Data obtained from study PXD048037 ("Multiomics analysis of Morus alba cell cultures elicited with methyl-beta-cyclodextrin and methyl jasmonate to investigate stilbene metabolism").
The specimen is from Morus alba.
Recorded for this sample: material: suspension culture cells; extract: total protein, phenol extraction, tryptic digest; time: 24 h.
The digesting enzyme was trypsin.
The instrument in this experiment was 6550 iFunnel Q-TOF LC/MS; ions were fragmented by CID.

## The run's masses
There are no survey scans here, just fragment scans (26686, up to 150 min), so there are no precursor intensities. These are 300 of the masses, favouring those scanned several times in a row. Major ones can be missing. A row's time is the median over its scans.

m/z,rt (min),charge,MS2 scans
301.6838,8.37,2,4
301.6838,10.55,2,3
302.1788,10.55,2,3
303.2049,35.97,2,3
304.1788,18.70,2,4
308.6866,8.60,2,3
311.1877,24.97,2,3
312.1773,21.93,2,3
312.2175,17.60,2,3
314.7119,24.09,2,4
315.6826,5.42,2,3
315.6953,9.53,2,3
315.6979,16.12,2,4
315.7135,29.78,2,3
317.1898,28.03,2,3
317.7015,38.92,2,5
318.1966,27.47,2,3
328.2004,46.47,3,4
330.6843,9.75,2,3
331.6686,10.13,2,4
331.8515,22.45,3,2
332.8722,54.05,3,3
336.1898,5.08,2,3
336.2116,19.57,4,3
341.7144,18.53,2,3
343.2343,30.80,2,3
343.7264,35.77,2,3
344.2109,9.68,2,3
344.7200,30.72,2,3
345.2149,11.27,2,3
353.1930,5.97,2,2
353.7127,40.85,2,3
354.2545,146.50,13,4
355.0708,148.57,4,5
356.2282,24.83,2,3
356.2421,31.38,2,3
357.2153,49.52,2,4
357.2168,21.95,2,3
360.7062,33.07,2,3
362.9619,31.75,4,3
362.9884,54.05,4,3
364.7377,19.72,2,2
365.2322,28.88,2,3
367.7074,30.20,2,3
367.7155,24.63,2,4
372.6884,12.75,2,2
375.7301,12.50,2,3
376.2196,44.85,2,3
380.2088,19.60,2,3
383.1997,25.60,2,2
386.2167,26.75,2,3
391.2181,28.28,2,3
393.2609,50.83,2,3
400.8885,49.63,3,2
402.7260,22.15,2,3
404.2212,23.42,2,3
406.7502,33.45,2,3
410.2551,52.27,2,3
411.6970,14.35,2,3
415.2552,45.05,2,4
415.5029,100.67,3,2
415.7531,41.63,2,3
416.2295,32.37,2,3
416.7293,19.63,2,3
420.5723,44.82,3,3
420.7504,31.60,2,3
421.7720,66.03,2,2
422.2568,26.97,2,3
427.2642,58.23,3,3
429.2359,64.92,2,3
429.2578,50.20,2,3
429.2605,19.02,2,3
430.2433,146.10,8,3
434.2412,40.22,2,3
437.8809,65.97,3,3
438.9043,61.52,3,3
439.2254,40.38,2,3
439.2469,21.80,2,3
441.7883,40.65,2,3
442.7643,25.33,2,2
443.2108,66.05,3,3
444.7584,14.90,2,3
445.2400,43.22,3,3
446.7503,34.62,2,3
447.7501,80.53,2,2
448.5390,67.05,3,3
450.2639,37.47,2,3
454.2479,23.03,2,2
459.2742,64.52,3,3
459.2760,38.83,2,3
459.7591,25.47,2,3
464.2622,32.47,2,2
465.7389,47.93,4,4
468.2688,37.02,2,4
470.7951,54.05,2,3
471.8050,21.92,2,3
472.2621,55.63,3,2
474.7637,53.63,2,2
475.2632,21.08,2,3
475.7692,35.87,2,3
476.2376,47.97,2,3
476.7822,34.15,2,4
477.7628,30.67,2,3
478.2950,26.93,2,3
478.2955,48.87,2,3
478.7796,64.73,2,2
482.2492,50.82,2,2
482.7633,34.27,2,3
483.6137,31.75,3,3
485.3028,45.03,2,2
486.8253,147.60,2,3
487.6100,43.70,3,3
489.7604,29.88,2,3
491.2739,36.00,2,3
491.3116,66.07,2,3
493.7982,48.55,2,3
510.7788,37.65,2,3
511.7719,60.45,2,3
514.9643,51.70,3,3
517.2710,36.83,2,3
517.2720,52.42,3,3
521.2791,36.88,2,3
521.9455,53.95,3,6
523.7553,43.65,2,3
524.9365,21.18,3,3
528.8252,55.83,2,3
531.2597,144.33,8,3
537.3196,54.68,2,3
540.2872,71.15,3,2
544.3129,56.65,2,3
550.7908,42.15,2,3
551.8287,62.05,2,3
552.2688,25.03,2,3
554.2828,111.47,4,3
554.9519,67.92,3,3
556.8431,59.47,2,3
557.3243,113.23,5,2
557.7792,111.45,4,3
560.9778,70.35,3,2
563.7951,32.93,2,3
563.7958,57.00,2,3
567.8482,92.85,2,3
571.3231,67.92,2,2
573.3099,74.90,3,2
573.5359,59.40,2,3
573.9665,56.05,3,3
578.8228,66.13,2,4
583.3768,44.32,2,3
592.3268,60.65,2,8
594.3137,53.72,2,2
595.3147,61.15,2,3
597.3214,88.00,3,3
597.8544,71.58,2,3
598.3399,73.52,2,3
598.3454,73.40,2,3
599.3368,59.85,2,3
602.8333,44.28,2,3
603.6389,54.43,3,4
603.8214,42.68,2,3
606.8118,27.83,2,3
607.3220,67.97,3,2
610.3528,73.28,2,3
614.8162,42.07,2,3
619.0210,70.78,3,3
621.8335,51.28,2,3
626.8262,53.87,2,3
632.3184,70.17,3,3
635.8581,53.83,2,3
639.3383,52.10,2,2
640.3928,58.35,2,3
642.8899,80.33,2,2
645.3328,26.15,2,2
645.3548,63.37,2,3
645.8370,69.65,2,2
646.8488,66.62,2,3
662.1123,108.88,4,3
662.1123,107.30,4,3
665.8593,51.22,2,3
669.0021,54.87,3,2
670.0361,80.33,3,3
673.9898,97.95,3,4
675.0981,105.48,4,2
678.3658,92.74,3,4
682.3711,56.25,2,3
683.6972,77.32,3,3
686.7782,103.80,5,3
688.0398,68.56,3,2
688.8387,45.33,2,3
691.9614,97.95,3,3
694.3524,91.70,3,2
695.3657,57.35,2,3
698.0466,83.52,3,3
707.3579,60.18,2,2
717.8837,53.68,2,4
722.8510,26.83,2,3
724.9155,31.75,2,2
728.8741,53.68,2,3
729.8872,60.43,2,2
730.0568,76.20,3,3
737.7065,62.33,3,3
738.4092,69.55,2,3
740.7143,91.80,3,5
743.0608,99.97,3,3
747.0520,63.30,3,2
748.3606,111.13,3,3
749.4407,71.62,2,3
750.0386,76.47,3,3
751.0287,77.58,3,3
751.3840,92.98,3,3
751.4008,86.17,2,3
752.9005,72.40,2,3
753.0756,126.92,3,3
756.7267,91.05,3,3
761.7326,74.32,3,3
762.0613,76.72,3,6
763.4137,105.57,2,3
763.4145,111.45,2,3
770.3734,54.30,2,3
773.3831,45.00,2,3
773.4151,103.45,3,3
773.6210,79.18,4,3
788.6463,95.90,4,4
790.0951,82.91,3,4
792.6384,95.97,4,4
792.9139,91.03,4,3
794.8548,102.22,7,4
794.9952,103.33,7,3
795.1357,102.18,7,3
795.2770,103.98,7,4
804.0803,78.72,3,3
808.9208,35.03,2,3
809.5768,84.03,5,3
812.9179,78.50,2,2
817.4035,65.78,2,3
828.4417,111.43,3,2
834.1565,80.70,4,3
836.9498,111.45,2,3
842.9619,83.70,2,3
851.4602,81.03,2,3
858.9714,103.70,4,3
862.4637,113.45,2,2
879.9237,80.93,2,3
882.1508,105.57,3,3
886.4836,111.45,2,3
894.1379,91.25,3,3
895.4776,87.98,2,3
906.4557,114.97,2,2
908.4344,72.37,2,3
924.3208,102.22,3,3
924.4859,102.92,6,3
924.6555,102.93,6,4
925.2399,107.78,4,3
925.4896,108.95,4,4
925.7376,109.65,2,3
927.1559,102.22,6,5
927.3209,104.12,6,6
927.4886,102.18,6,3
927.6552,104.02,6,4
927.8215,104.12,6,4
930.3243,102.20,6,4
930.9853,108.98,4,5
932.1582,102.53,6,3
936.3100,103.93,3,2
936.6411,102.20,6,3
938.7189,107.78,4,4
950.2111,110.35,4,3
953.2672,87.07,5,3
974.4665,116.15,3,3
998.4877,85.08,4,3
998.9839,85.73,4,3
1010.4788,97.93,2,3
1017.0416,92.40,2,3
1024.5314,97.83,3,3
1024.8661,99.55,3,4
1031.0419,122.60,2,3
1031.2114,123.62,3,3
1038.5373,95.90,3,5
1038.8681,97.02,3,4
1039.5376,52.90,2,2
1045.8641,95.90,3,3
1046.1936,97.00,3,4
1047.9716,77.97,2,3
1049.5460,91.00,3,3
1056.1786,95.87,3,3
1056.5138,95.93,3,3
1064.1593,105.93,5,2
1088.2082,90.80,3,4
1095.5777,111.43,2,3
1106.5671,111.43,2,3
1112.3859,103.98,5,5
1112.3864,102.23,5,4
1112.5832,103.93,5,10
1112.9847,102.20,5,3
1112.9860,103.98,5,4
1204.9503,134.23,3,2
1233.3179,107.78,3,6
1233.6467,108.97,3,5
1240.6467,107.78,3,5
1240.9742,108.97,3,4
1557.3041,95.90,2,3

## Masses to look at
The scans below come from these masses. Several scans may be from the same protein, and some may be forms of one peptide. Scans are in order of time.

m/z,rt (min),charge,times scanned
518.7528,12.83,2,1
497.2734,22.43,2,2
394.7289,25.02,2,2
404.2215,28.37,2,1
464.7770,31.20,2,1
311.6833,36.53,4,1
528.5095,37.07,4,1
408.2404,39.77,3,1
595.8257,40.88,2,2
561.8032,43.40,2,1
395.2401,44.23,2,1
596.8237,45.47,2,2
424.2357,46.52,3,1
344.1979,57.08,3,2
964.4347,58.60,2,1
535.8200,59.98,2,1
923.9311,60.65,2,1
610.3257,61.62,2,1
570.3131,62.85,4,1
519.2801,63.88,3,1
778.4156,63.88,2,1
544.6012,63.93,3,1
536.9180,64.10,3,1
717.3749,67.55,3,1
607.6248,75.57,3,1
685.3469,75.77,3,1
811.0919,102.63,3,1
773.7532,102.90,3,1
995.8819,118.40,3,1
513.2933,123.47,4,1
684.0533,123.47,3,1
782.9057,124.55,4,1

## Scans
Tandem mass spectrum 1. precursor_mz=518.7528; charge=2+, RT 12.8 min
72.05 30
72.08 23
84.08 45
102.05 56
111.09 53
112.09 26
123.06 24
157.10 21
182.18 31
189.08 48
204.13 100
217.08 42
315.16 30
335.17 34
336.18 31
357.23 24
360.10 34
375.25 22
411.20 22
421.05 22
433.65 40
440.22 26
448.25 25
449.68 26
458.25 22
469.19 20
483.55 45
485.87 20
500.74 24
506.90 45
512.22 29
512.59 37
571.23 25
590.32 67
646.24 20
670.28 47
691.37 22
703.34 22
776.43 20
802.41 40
Identified fragments: immonium K-NH3 = 84.08, a2+ = 189.08, y2+ = 204.13, y4+ = 448.25, b5-H2O+ = 571.23, y6+ = 691.37, y7-H2O+ = 802.41
Plausible peptides: {"SEEKDLMGK": "90%"}
From: Elongation factor 2 (L484_016271, W9R0F3, Morus notabilis)

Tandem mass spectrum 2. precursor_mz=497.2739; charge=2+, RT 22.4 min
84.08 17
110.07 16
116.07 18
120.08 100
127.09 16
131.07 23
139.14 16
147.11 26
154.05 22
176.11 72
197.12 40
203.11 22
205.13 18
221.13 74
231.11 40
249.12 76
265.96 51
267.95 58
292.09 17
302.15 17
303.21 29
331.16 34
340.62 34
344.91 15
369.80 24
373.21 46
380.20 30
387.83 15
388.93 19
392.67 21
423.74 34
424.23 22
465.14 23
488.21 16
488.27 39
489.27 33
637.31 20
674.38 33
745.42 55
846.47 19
Identified fragments: immonium F = 120.08, y1+ = 147.11, a2+ = 221.13, b2-H2O+ = 231.11, b2+ = 249.12, b3-H2O+ = 302.15, y2+ = 303.21, y6++ = 373.21, y7++ = 423.74, prec-H2O++ = 488.27, y5+ = 674.38, y6+ = 745.42, y7+ = 846.47
Plausible peptides: {"FTAEELRK": "98%"}
From: Elongation factor 2 (L484_016271, W9R0F3, Morus notabilis)

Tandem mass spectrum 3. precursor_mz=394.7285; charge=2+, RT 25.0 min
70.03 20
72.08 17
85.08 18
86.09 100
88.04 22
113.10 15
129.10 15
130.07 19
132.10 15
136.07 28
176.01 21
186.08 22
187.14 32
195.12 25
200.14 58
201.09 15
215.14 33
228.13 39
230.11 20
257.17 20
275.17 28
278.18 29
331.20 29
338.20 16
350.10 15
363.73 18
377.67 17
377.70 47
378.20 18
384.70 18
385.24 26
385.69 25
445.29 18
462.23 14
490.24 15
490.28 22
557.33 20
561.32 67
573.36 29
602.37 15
Identified fragments: immonium L/I = 86.09, a2+ = 200.14, b2+ = 228.13, y4+ = 490.28, y5+ = 561.32
Plausible peptides: {"NLAETLK": "80%"}
From: Small glutamine-rich tetratricopeptide repeat-containing protein alpha (L484_004393, W9S1X8, Morus notabilis), if the peptide is right

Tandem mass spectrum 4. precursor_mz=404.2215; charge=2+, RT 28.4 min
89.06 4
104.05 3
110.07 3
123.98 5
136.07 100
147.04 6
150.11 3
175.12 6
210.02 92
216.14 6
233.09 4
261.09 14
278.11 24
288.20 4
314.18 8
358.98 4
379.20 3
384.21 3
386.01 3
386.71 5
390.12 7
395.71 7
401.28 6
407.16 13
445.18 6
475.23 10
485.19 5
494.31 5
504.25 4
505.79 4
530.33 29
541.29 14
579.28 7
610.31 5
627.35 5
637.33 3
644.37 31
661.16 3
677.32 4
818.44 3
Identified fragments: immonium Y = 136.07, y1+ = 175.12, b3+ = 278.11, y2+ = 288.20, prec-NH3++ = 395.71, y3+ = 401.28, b4+ = 407.16, y4+ = 530.33
Plausible peptides: {"GYGEIIR": "85%"}
From: Heterogeneous nuclear ribonucleoprotein Q (L484_026706, W9SKM6, Morus notabilis)

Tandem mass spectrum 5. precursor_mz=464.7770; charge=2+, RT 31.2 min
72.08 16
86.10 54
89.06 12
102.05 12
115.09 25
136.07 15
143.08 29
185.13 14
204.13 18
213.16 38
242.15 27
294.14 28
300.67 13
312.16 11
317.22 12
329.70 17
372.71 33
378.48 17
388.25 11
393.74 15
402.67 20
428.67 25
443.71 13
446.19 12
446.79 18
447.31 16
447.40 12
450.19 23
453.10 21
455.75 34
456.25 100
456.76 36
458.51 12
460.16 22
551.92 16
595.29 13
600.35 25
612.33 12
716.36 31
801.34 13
Identified fragments: immonium V = 72.08, immonium L/I = 86.10, immonium E = 102.05, y2+ = 204.13, y3+ = 317.22, y7++ = 393.74, b6+ = 612.33
Plausible peptides: {"AAEQVILGK": "90%"}
From: ATP-dependent zinc metalloprotease FTSH 10 (L484_025274, W9RUG9, Morus notabilis)

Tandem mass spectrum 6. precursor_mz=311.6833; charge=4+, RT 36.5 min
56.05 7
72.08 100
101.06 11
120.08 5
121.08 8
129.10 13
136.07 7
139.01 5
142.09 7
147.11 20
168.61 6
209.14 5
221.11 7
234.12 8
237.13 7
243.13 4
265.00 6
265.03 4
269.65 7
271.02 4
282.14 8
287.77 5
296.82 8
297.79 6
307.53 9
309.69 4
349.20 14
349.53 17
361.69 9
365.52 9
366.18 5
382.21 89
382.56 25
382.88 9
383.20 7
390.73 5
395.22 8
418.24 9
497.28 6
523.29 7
Identified fragments: immonium V = 72.08, immonium Y = 136.07, y1+ = 147.11, b3++ = 168.61, y4++ = 269.65, int. VHE = 366.18, y9+++ = 382.21, y8++ = 523.29
Plausible peptides: {"VVHELKDYLK": "90%"}
From: Pyruvate kinase (L484_023313, W9RWF7, Morus notabilis)

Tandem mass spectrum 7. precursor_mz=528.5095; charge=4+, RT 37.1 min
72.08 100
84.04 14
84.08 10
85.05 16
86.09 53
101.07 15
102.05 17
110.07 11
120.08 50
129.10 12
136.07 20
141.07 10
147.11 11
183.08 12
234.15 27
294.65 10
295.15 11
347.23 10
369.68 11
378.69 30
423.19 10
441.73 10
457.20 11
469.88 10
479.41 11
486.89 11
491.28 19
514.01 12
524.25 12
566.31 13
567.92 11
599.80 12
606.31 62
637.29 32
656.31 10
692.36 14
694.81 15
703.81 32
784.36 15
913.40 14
Identified fragments: immonium V = 72.08, immonium E-H2O = 84.04, immonium L/I = 86.09, immonium E = 102.05, immonium F = 120.08, y1-H2O+ = 129.10, immonium Y = 136.07, y1+ = 147.11, y2+ = 234.15, y6-H2O++ = 294.65, y6-NH3++ = 295.15, y3+ = 347.23, b8++ = 457.20, y5+ = 491.28, prec-NH3++++ = 524.25, y11++ = 599.80, y6+ = 606.31, b6+ = 637.29, b12-H2O++ = 694.81, b12++ = 703.81, b7+ = 784.36, b8+ = 913.40
Plausible peptides: {"VVHGDEFEYKDSVDGSISK": "90%"}
From: phosphoglucomutase (alpha-D-glucose-1,6-bisphosphate-dependent) (L484_011993, W9RGV2, Morus notabilis)

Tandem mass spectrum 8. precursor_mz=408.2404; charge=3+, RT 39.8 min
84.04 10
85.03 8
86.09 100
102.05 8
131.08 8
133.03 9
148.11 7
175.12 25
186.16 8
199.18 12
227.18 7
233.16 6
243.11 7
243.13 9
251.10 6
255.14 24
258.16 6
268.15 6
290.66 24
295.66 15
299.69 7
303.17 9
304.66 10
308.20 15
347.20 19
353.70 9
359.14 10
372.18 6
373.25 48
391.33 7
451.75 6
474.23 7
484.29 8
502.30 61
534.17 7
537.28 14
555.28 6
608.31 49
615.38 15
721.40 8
Identified fragments: immonium L/I = 86.09, immonium E = 102.05, a2+ = 131.08, y1+ = 175.12, b6-H2O++ = 295.66, y5-NH3++ = 299.69, b6++ = 304.66, y5++ = 308.20, y3+ = 373.25, y4-H2O+ = 484.29, y4+ = 502.30, b5+ = 537.28, b6+ = 608.31, y5+ = 615.38, b7+ = 721.40
Plausible peptides: {"SAHQLAIEVVR": "90%"}
From: Sulfite reductase [ferredoxin], chloroplastic (L484_015306, W9RR24, Morus notabilis)

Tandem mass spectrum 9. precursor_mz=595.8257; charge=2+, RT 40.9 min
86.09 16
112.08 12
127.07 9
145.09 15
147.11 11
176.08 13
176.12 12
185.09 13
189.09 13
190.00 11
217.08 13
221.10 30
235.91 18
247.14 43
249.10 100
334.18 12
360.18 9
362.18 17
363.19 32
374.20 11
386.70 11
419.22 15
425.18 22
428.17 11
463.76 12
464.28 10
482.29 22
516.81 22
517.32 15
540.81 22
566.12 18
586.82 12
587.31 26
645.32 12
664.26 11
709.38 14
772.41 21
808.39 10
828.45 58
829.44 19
Identified fragments: none made
Plausible peptides: no confident match

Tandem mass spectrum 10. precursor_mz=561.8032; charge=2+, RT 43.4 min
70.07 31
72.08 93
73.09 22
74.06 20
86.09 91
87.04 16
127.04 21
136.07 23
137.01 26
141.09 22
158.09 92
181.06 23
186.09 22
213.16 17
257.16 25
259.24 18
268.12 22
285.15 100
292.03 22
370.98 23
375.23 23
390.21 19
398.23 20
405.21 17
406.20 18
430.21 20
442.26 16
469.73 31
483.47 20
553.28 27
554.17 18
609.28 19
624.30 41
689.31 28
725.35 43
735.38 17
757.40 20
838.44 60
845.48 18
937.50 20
Identified fragments: immonium V = 72.08, immonium T = 74.06, immonium L/I = 86.09, a2+ = 158.09, b2+ = 186.09, int. VL = 213.16, b3+ = 285.15, y4+ = 390.21, prec-NH3++ = 553.28, y6+ = 624.30, y7+ = 725.35, y8+ = 838.44, y9+ = 937.50
Plausible peptides: {"NAVLTSFASGR": "99%"}
From: Actin-related protein 4 (L484_003016, W9R529, Morus notabilis)

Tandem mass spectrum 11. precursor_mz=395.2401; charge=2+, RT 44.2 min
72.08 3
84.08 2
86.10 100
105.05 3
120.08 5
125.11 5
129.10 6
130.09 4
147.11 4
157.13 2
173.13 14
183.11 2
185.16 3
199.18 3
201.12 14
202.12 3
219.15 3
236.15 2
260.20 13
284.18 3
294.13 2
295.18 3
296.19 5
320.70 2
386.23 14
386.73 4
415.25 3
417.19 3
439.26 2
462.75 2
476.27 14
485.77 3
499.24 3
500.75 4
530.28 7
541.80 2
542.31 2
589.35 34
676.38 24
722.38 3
Identified fragments: immonium L/I = 86.10, y1-H2O+ = 129.10, y1-NH3+ = 130.09, y1+ = 147.11, a2+ = 173.13, b2-H2O+ = 183.11, b2+ = 201.12, y2+ = 260.20, y5++ = 295.18, b3-H2O+ = 296.19, prec-H2O++ = 386.23, prec-NH3++ = 386.73, b4+ = 415.25, y4+ = 476.27, b5+ = 530.28, y5+ = 589.35, y6+ = 676.38
Plausible peptides: {"LSLTDIK": "98%"}
From: 60S ribosomal protein L14-2 (L484_005925, W9RES9, Morus notabilis)

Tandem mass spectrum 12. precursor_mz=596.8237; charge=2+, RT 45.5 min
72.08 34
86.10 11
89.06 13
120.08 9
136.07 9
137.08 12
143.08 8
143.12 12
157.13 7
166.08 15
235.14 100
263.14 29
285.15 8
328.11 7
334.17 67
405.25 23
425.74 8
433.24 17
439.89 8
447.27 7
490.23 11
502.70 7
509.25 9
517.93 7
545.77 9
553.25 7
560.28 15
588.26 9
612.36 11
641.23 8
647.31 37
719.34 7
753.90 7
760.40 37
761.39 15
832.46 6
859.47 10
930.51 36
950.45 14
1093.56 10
Identified fragments: immonium V = 72.08, immonium L/I = 86.10, immonium Y = 136.07, a2+ = 235.14, b2+ = 263.14, b3+ = 334.17, a4+ = 405.25, b4+ = 433.24, y5+ = 560.28, y6+ = 647.31, y7+ = 760.40, y8+ = 859.47, y9+ = 930.51, y10+ = 1093.56
Plausible peptides: {"VYAVISPQMGK": "99%"}
From: 4-hydroxy-tetrahydrodipicolinate reductase (L484_016953, W9QQT4, Morus notabilis)

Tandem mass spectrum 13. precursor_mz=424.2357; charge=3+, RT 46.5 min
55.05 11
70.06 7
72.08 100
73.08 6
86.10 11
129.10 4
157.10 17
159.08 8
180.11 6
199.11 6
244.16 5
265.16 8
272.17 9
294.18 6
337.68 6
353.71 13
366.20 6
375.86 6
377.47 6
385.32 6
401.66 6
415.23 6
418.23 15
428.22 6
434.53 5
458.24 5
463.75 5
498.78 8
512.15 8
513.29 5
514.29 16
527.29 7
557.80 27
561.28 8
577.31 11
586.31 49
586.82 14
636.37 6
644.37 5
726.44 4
Identified fragments: immonium P = 70.06, immonium V = 72.08, immonium L/I = 86.10, b2+ = 157.10, int. SA = 159.08, y6++ = 353.71, prec-H2O+++ = 418.23, b5+ = 428.22, y9++ = 514.29, y10++ = 557.80, y11-H2O++ = 577.31, y11++ = 586.31
Plausible peptides: {"VGSPSHFSALLR": "90%"}
From: Outer envelope pore protein 21B (L484_024821, W9R708, Morus notabilis)

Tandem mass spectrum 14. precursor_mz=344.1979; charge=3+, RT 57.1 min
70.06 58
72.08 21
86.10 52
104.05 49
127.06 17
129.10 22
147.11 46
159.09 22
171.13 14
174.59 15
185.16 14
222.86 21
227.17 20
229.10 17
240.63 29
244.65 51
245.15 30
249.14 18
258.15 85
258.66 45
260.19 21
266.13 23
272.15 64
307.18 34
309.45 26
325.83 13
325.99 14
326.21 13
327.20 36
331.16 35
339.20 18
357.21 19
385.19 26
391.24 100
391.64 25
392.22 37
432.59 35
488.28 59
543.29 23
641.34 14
Identified fragments: immonium P = 70.06, immonium L/I = 86.10, immonium M = 104.05, y1+ = 147.11, immonium W = 159.09, y4++ = 244.65, y2+ = 260.19, b4++ = 272.15, b3-H2O+ = 339.20, b3+ = 357.21, y3+ = 391.24, y4+ = 488.28, b4+ = 543.29
Plausible peptides: {"DKLWPMLK": "98%"}
From: Elongation factor 2 (L484_016271, W9R0F3, Morus notabilis)

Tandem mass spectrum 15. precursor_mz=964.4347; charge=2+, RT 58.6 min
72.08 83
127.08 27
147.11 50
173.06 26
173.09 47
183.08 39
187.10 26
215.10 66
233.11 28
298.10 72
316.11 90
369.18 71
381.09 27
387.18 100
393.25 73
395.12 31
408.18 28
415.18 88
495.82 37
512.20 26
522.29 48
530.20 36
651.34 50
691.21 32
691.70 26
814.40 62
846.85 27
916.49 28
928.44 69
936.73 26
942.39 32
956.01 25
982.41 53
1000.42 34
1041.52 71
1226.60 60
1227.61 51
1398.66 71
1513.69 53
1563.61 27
Identified fragments: immonium V = 72.08, y1+ = 147.11, a2+ = 173.09, b2-H2O+ = 183.08, int. DV = 215.10, b3-H2O+ = 298.10, b3+ = 316.11, a4+ = 387.18, y3+ = 393.25, b4+ = 415.18, b5-H2O+ = 512.20, y4+ = 522.29, b5+ = 530.20, y5+ = 651.34, y6+ = 814.40, y7+ = 928.44, b10-H2O+ = 982.41, b10+ = 1000.42, y8+ = 1041.52, y10+ = 1226.60, y12+ = 1398.66, y13+ = 1513.69
Plausible peptides: {"EADVDGDGQINYEEFVK": "99%"}
From: Calmodulin-related protein (L484_022525, W9SI08, Morus notabilis)

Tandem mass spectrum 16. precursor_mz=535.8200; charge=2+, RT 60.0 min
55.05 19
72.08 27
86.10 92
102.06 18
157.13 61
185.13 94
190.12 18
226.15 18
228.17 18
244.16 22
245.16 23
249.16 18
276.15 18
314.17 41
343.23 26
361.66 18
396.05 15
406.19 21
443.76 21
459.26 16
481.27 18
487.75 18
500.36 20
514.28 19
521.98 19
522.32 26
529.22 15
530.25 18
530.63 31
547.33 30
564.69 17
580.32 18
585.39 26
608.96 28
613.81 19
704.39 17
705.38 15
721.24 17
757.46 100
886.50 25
Identified fragments: immonium V = 72.08, immonium L/I = 86.10, immonium E = 102.06, a2+ = 157.13, b2+ = 185.13, y2-H2O+ = 226.15, y2+ = 244.16, b3+ = 314.17, y3+ = 343.23, y8++ = 443.76, y5+ = 547.33, y7+ = 757.46, y8+ = 886.50
Plausible peptides: {"LAEPLGFVPK": "98%"}
From: Sulfite reductase [ferredoxin], chloroplastic (L484_015306, W9RR24, Morus notabilis)

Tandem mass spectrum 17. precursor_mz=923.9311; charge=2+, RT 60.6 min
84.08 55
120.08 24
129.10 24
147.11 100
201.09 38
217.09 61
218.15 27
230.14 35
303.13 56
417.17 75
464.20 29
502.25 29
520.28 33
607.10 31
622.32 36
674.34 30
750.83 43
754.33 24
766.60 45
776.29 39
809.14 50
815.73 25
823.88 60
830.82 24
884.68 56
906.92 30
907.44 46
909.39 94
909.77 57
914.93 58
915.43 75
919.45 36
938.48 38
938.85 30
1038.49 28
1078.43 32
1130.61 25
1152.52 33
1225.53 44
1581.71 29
Identified fragments: immonium F = 120.08, b2+ = 201.09, b4-H2O+ = 417.17, y6+ = 622.32, y15++ = 823.88, y9+ = 909.39, prec-H2O++ = 914.93, prec-NH3++ = 915.43, b8+ = 938.48, y11+ = 1152.52, b11+ = 1225.53, b15-H2O+ = 1581.71
Plausible peptides: {"EAFSLFDKDGDGCITTK": "60%"}
From: Calmodulin-related protein (L484_022525, W9SI08, Morus notabilis), if the peptide is right

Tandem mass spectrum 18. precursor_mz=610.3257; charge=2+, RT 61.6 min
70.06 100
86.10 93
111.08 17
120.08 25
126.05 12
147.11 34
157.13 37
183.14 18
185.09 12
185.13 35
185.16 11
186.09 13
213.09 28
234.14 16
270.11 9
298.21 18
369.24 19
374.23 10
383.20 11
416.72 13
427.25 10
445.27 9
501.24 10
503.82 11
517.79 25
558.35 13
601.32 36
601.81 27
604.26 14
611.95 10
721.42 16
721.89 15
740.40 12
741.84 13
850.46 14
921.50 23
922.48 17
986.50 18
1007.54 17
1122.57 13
Identified fragments: immonium P = 70.06, immonium L/I = 86.10, a2+ = 185.09, b2+ = 213.09, y2+ = 234.14, b3+ = 270.11, y7++ = 427.25, prec-H2O++ = 601.32, prec-NH3++ = 601.81, y6+ = 740.40, b9+ = 986.50, y9+ = 1007.54, y10+ = 1122.57
Plausible peptides: {"PDGPLMLYVSK": "99%"}
From: Elongation factor 2 (L484_016271, W9R0F3, Morus notabilis)

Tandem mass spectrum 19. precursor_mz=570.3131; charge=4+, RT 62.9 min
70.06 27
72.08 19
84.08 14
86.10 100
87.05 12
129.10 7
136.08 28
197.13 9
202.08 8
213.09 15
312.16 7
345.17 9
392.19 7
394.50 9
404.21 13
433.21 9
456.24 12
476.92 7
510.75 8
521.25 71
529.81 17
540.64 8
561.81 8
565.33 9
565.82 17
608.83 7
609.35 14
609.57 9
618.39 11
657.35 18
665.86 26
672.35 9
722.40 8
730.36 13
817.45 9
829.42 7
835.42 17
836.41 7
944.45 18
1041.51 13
Identified fragments: immonium V = 72.08, immonium K-NH3 = 84.08, immonium L/I = 86.10, immonium N = 87.05, y1-H2O+ = 129.10, immonium Y = 136.08, int. NS = 202.08, int. IQVD = 456.24, y10++ = 529.81, y12++ = 608.83, y13-NH3++ = 657.35, y13++ = 665.86, b6+ = 672.35, y14++ = 722.40, y8+ = 817.45, b15-H2O++ = 829.42, b7+ = 835.42
Plausible peptides: {"SDLKDLYINSAIQVDVSGGRK": "90%"}
From: 40S ribosomal protein S7 (L484_019950, W9R7J6, Morus notabilis)

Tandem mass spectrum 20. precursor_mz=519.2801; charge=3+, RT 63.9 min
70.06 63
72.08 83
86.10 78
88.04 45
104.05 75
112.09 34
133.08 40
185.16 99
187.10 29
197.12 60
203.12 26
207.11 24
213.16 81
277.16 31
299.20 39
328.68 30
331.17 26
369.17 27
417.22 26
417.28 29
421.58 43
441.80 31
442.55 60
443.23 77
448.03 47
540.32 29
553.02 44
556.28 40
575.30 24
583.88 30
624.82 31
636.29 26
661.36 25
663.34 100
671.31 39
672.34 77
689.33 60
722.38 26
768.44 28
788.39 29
Identified fragments: immonium P = 70.06, immonium V = 72.08, immonium L/I = 86.10, immonium M = 104.05, immonium R-NH3 = 112.09, a2+ = 185.16, b2+ = 213.16, y3+ = 417.22, b5+ = 540.32, y12-H2O++ = 663.34, y6-H2O+ = 671.31, y12++ = 672.34, y6+ = 689.33, b7+ = 768.44, y7+ = 788.39
Plausible peptides: {"VLPVMLDVGTNNQR": "90%"}
From: Malic enzyme (L484_006551, W9SLQ6, Morus notabilis)

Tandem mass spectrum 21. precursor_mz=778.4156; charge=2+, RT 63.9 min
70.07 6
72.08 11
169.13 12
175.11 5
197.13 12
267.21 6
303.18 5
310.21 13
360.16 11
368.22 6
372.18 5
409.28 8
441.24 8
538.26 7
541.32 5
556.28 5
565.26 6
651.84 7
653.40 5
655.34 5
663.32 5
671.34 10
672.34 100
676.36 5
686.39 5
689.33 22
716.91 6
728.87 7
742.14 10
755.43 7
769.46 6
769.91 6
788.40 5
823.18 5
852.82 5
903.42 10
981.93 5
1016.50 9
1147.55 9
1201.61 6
Same neutral mass as scan 20, in a different charge state and at about the same time. The peaks in common include that scan's y6+, y7+ and y12++.
Identified fragments: immonium P = 70.07, immonium V = 72.08, int. PV-CO = 169.13, int. PV = 197.13, y2+ = 303.18, b3+ = 310.21, b4+ = 409.28, int. PVMLD = 556.28, b6+ = 653.40, int. PVMLDV = 655.34, y12-H2O++ = 663.32, y12++ = 672.34, y6+ = 689.33, y13++ = 728.87, prec-NH3++ = 769.91, y7+ = 788.40, y8+ = 903.42, y9+ = 1016.50, y10+ = 1147.55
Plausible peptides: {"VLPVMLDVGTNNQR": "99%"}
From: Malic enzyme (L484_006551, W9SLQ6, Morus notabilis)

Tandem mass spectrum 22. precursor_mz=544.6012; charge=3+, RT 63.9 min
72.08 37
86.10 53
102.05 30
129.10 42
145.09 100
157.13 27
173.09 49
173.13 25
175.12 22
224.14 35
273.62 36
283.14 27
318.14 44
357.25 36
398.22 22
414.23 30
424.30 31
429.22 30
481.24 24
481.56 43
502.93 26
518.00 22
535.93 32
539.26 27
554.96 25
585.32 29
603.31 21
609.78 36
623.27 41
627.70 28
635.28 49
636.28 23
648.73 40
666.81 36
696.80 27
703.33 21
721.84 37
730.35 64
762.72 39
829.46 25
Identified fragments: immonium L/I = 86.10, a2+ = 145.09, b2+ = 173.09, y1+ = 175.12, y4-H2O++ = 273.62, b3-H2O+ = 283.14, y5++ = 318.14, int. LFH = 398.22, b4+ = 414.23, y10++ = 609.78, y5+ = 635.28, y12-NH3++ = 721.84, y12++ = 730.35
Plausible peptides: {"ATQLFHDALAEMER": "90%"}
From: Small glutamine-rich tetratricopeptide repeat-containing protein alpha (L484_004393, W9S1X8, Morus notabilis)

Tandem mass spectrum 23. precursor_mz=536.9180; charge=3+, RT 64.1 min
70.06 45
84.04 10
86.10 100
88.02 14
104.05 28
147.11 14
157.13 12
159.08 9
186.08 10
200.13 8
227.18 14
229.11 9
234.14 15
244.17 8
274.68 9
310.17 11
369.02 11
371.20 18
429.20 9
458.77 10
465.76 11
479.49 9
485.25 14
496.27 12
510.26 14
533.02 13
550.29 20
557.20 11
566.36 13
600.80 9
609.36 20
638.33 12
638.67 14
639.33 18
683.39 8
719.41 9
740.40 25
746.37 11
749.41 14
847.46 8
Identified fragments: immonium P = 70.06, immonium L/I = 86.10, immonium M = 104.05, y1+ = 147.11, y2+ = 234.14, y4+ = 496.27, y5+ = 609.36, y6+ = 740.40
Plausible peptides: {"NC[Carbamidomethyl]DPDGPLMLYVSK": "90%"}
From: Elongation factor 2 (L484_016271, W9R0F3, Morus notabilis)

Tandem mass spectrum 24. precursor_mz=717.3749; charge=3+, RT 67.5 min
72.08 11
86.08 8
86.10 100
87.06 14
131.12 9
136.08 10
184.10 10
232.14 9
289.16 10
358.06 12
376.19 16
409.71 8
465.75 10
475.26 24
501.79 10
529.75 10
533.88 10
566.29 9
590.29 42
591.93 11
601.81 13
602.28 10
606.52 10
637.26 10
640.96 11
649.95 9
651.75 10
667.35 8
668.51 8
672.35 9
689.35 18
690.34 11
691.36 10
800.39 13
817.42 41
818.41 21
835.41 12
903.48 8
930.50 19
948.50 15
Against scan 19, this peptide measures about 128.12 Da lighter. Shared peaks include scan 19's b6+ and b7+. Moved by the same mass, divided by the ion's charge: scan 19's y10++ to 465.75 (y9++ here), y13++ to 601.81 (y12++ here).
Identified fragments: immonium V = 72.08, immonium L/I = 86.10, immonium N = 87.06, immonium Y = 136.08, y2+ = 232.14, y3+ = 289.16, y4+ = 376.19, y9++ = 465.75, y5+ = 475.26, b10-H2O++ = 566.29, y6+ = 590.29, y12++ = 601.81, b12++ = 667.35, b6+ = 672.35, y7+ = 689.35, y8-NH3+ = 800.39, y8+ = 817.42, b7+ = 835.41, y9+ = 930.50, b8+ = 948.50
Plausible peptides: {"SDLKDLYINSAIQVDVSGGR": "99%"}
From: 40S ribosomal protein S7 (L484_019950, W9R7J6, Morus notabilis)

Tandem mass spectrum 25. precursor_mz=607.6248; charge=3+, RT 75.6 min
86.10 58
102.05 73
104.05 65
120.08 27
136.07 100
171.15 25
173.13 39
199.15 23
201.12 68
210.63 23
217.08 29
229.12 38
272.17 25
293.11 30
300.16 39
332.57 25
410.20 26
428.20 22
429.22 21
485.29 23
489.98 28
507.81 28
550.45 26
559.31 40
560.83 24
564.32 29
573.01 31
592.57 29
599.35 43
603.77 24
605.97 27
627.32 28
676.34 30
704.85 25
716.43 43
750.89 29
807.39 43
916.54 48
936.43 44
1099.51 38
Identified fragments: immonium L/I = 86.10, immonium E = 102.05, immonium M = 104.05, immonium Y = 136.07, b6+ = 559.31, y6+ = 676.34, y7+ = 807.39, y8+ = 936.43, y9+ = 1099.51
Plausible peptides: {"STGISLYYEMTDEALK": "90%"}
From: Elongation factor 2 (L484_016271, W9R0F3, Morus notabilis)

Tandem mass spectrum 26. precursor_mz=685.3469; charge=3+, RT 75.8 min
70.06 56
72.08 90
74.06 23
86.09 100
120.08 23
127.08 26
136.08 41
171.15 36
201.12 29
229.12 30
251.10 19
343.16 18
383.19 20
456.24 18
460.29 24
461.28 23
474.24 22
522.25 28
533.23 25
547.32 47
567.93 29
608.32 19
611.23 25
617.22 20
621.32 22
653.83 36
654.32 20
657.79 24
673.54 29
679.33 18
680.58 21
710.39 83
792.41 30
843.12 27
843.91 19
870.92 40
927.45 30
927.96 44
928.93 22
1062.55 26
Identified fragments: immonium P = 70.06, immonium V = 72.08, immonium T = 74.06, immonium L/I = 86.09, immonium Y = 136.08, a2+ = 201.12, b2+ = 229.12, int. YS = 251.10, b3+ = 343.16, int. GPLD = 383.19, b4+ = 456.24, y4+ = 460.29, y5+ = 547.32, y12++ = 653.83, prec-H2O+++ = 679.33, y6+ = 710.39, y7-NH3+ = 792.41
Plausible peptides: {"VENLYEGPLDDVYSTAIR": "90%"}
From: Elongation factor 2 (L484_016271, W9R0F3, Morus notabilis)

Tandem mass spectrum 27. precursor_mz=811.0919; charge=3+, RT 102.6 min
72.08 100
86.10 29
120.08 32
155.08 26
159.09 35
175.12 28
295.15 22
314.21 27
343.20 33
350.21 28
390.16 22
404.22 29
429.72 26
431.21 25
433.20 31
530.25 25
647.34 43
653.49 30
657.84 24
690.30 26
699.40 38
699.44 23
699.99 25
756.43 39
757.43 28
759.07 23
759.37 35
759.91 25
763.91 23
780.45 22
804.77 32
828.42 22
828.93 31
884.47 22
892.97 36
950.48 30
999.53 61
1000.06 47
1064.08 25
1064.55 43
Identified fragments: immonium V = 72.08, immonium L/I = 86.10, immonium F = 120.08, int. GP = 155.08, immonium W = 159.09, y1+ = 175.12, y7++ = 350.21, y4+ = 404.22, b4+ = 433.20, b6+ = 647.34, y12++ = 657.84, y7+ = 699.40, y8+ = 756.43, y14++ = 763.91, prec-H2O+++ = 804.77, b14-H2O++ = 828.93, y18++ = 999.53
Plausible peptides: {"VGFETLQELVDKWEGPVVAASR via the M+1 peak": "40%", "VGFETLQ[Deamidated]ELVDKWEGPVVAASR": "40%"}
A deamidated peptide is hard to tell from a heavier isotope of the unmodified one.
From: Sulfite reductase [ferredoxin], chloroplastic (L484_015306, W9RR24, Morus notabilis), if the peptide is right

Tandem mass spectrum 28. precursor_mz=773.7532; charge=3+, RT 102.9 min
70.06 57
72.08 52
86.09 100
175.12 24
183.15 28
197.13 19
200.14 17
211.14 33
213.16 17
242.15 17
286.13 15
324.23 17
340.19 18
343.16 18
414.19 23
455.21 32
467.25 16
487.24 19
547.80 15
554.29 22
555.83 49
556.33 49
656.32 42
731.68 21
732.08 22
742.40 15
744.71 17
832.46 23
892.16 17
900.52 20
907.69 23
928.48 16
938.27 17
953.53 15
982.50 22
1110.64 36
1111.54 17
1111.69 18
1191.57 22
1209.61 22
Identified fragments: immonium P = 70.06, immonium V = 72.08, immonium L/I = 86.09, y1+ = 175.12, int. LP-CO = 183.15, int. VP = 197.13, int. LP = 211.14, int. LQ = 242.15, b3+ = 286.13, int. ELP = 340.19, b4+ = 343.16, b5+ = 414.19, int. PIED = 455.21, y9++ = 555.83, y9++ isotope = 556.33, b7+ = 656.32, y14++ = 832.46, y7+ = 900.52, y16++ = 953.53, y9+ = 1110.64, b12-H2O+ = 1191.57, b12+ = 1209.61
Plausible peptides: {"GDLGAELPIEDVPLLQEEIIR": "90%"}
From: Pyruvate kinase (L484_023313, W9RWF7, Morus notabilis)

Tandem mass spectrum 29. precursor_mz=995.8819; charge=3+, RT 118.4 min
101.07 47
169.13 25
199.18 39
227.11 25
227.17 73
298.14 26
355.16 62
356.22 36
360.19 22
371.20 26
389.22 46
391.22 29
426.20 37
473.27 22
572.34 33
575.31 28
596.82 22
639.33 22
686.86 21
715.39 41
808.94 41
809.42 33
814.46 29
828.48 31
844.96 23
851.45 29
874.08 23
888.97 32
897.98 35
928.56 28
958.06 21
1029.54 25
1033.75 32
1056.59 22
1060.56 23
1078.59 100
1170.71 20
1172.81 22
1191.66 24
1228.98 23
Identified fragments: immonium Q = 101.07, a2+ = 199.18, b2+ = 227.17, int. PEQ = 355.16, b3+ = 356.22, y3+ = 389.22, int. PVYL = 473.27, b6+ = 715.39, y15++ = 808.94, b7+ = 828.48, y7+ = 851.45, y19++ = 1029.54, b9+ = 1056.59, y10-H2O+ = 1060.56, y10+ = 1078.59, y11+ = 1191.66
Plausible peptides: {"LLEPVYLVEIQAPEQALGGIYSVLNQK via the M+1 peak": "35%", "LLEPVYLVEIQ[Deamidated]APEQALGGIYSVLNQK": "30%", "LLEPVYLVEIQAPEQ[Deamidated]ALGGIYSVLNQK": "20%"}
From: Elongation factor 2 (L484_016271, W9R0F3, Morus notabilis)

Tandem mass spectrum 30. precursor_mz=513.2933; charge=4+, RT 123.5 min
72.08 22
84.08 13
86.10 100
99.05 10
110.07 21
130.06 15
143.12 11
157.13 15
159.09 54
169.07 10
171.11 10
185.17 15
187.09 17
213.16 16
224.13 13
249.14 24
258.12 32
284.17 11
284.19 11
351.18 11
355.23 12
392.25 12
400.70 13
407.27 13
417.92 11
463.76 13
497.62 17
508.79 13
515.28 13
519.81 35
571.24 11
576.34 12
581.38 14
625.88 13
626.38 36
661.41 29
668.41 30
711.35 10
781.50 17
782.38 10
Identified fragments: immonium V = 72.08, immonium L/I = 86.10, immonium H = 110.07, int. GI-CO = 143.12, immonium W = 159.09, int. GI = 171.11, int. VL-CO = 185.17, b3++ = 187.09, int. VL = 213.16, int. WA = 258.12, y2+ = 284.17, b7++ = 400.70, prec-H2O++++ = 508.79, y9++ = 519.81, y10++ = 576.34, y5+ = 581.38, y11++ = 625.88, y12++ = 661.41, y6+ = 668.41, b6-H2O+ = 711.35, y7+ = 781.50, b7-H2O+ = 782.38
Plausible peptides: {"EKDGIWAVLAWLSILAHK": "99%"}
From: phosphoglucomutase (alpha-D-glucose-1,6-bisphosphate-dependent) (L484_011993, W9RGV2, Morus notabilis)

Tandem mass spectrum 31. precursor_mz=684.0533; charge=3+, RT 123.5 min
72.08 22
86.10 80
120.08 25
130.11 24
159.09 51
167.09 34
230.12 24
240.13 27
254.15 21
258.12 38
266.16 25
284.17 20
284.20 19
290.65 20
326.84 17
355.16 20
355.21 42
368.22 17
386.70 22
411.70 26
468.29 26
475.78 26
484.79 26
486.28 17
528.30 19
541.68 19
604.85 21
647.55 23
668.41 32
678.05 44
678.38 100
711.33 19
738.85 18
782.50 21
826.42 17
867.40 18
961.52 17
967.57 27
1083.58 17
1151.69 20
Identified fragments: immonium V = 72.08, immonium L/I = 86.10, immonium W = 159.09, b2-H2O+ = 240.13, int. WA = 258.12, y2+ = 284.17, int. AVL = 284.20, b3-H2O+ = 355.16, y3+ = 355.21, y4+ = 468.29, y8-NH3++ = 475.78, y6+ = 668.41, prec-H2O+++ = 678.05, prec-NH3+++ = 678.38, y8+ = 967.57, b10+ = 1083.58, y10+ = 1151.69
Plausible peptides: {"EKDGIWAVLAWLSILAHK": "90%"}
From: phosphoglucomutase (alpha-D-glucose-1,6-bisphosphate-dependent) (L484_011993, W9RGV2, Morus notabilis)

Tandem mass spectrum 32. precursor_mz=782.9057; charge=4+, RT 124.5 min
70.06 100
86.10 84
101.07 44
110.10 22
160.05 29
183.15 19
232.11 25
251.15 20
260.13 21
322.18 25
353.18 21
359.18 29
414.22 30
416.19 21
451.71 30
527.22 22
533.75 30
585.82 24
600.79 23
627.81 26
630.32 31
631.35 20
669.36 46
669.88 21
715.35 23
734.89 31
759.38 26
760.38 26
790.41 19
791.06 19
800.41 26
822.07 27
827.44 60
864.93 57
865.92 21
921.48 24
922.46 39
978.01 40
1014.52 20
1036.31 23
Identified fragments: immonium P = 70.06, immonium L/I = 86.10, immonium Q = 101.07, b3+ = 359.18, y8++ = 414.22, b6+ = 759.38, y8+ = 827.44, y15++ = 865.92, y16++ = 922.46, b9+ = 1014.52
Plausible peptides: {"VMQTWLPASSALLEMMVYHLPS[Formyl]PATAQK": "25%", "VMQTWLPASSALLEMMVYHLPSPAT[Formyl]AQK": "10%"}
The doubt is over which residue is modified.
From: a variant or close relative of Elongation factor 2 (L484_016271, W9R0F3, Morus notabilis), if the peptide is right

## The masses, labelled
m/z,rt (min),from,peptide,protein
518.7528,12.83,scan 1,SEEKDLMGK,Elongation factor 2 (W9R0F3)
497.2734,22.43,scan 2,FTAEELRK,Elongation factor 2 (W9R0F3)
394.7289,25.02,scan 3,NLAETLK (uncertain),"Small glutamine-rich tetratricopeptide repeat-containing protein alpha (W9S1X8), if the peptide is right"
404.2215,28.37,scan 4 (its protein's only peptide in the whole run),GYGEIIR,Heterogeneous nuclear ribonucleoprotein Q (W9SKM6) (rests on one peptide)
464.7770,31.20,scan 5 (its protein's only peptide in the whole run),AAEQVILGK,ATP-dependent zinc metalloprotease FTSH 10 (W9RUG9) (rests on one peptide)
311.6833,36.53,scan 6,VVHELKDYLK,Pyruvate kinase (W9RWF7)
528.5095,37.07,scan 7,VVHGDEFEYKDSVDGSISK,"phosphoglucomutase (alpha-D-glucose-1,6-bisphosphate-dependent) (W9RGV2)"
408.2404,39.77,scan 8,SAHQLAIEVVR,"Sulfite reductase [ferredoxin], chloroplastic (W9RR24)"
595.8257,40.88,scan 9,unlabelled,-
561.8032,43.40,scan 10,NAVLTSFASGR,Actin-related protein 4 (W9R529)
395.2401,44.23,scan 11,LSLTDIK,60S ribosomal protein L14-2 (W9RES9)
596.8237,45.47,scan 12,VYAVISPQMGK,4-hydroxy-tetrahydrodipicolinate reductase (W9QQT4)
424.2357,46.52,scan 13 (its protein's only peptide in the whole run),VGSPSHFSALLR,Outer envelope pore protein 21B (W9R708) (rests on one peptide)
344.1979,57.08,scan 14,DKLWPMLK,Elongation factor 2 (W9R0F3)
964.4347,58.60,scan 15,EADVDGDGQINYEEFVK,Calmodulin-related protein (W9SI08)
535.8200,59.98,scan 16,LAEPLGFVPK,"Sulfite reductase [ferredoxin], chloroplastic (W9RR24)"
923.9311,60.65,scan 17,EAFSLFDKDGDGCITTK (uncertain),"Calmodulin-related protein (W9SI08), if the peptide is right"
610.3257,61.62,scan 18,PDGPLMLYVSK,Elongation factor 2 (W9R0F3)
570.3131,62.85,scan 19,SDLKDLYINSAIQVDVSGGRK,40S ribosomal protein S7 (W9R7J6)
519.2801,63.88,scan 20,VLPVMLDVGTNNQR,Malic enzyme (W9SLQ6)
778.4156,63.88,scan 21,VLPVMLDVGTNNQR,Malic enzyme (W9SLQ6)
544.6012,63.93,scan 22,ATQLFHDALAEMER,Small glutamine-rich tetratricopeptide repeat-containing protein alpha (W9S1X8)
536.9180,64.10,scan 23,NC[Carbamidomethyl]DPDGPLMLYVSK,Elongation factor 2 (W9R0F3)
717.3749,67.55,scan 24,SDLKDLYINSAIQVDVSGGR,40S ribosomal protein S7 (W9R7J6)
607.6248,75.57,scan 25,STGISLYYEMTDEALK,Elongation factor 2 (W9R0F3)
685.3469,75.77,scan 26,VENLYEGPLDDVYSTAIR,Elongation factor 2 (W9R0F3)
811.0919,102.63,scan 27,VGFETLQELVDKWEGPVVAASR via the M+1 peak (only a guess),"Sulfite reductase [ferredoxin], chloroplastic (W9RR24), if the peptide is right"
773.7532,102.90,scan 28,GDLGAELPIEDVPLLQEEIIR,Pyruvate kinase (W9RWF7)
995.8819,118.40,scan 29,LLEPVYLVEIQAPEQALGGIYSVLNQK via the M+1 peak (modification uncertain),Elongation factor 2 (W9R0F3)
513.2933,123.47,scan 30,EKDGIWAVLAWLSILAHK,"phosphoglucomutase (alpha-D-glucose-1,6-bisphosphate-dependent) (W9RGV2)"
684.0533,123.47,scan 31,EKDGIWAVLAWLSILAHK,"phosphoglucomutase (alpha-D-glucose-1,6-bisphosphate-dependent) (W9RGV2)"
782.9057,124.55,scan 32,VMQTWLPASSALLEMMVYHLPS[Formyl]PATAQK (only a guess),"a variant or close relative of Elongation factor 2 (W9R0F3), if the peptide is right"

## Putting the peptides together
- Scans 1, 2, 14, 18, 23, 25, 26 and 29: 8 peptides of Elongation factor 2 (L484_016271, W9R0F3, Morus notabilis). These scans cover residues 42-49, 110-125, 330-337, 345-353, 389-420 and 763-789 of its 881 residues. Scan 32 may belong here too.
- Scans 6 and 28: 2 peptides of Pyruvate kinase (L484_023313, W9RWF7, Morus notabilis). These scans cover residues 298-307 and 343-363 of its 608 residues.
- Scans 7, 30 and 31: 2 peptides of phosphoglucomutase (alpha-D-glucose-1,6-bisphosphate-dependent) (L484_011993, W9RGV2, Morus notabilis). These scans cover residues 398-415 and 488-506 of its 582 residues.
- Scans 8 and 16: 2 peptides of Sulfite reductase [ferredoxin], chloroplastic (L484_015306, W9RR24, Morus notabilis). These scans cover residues 338-347 and 668-678 of its 690 residues. Scan 27 may belong here too.
- Scans 19 and 24: 2 peptides of 40S ribosomal protein S7 (L484_019950, W9R7J6, Morus notabilis). These scans cover residues 39-59 of its 191 residues.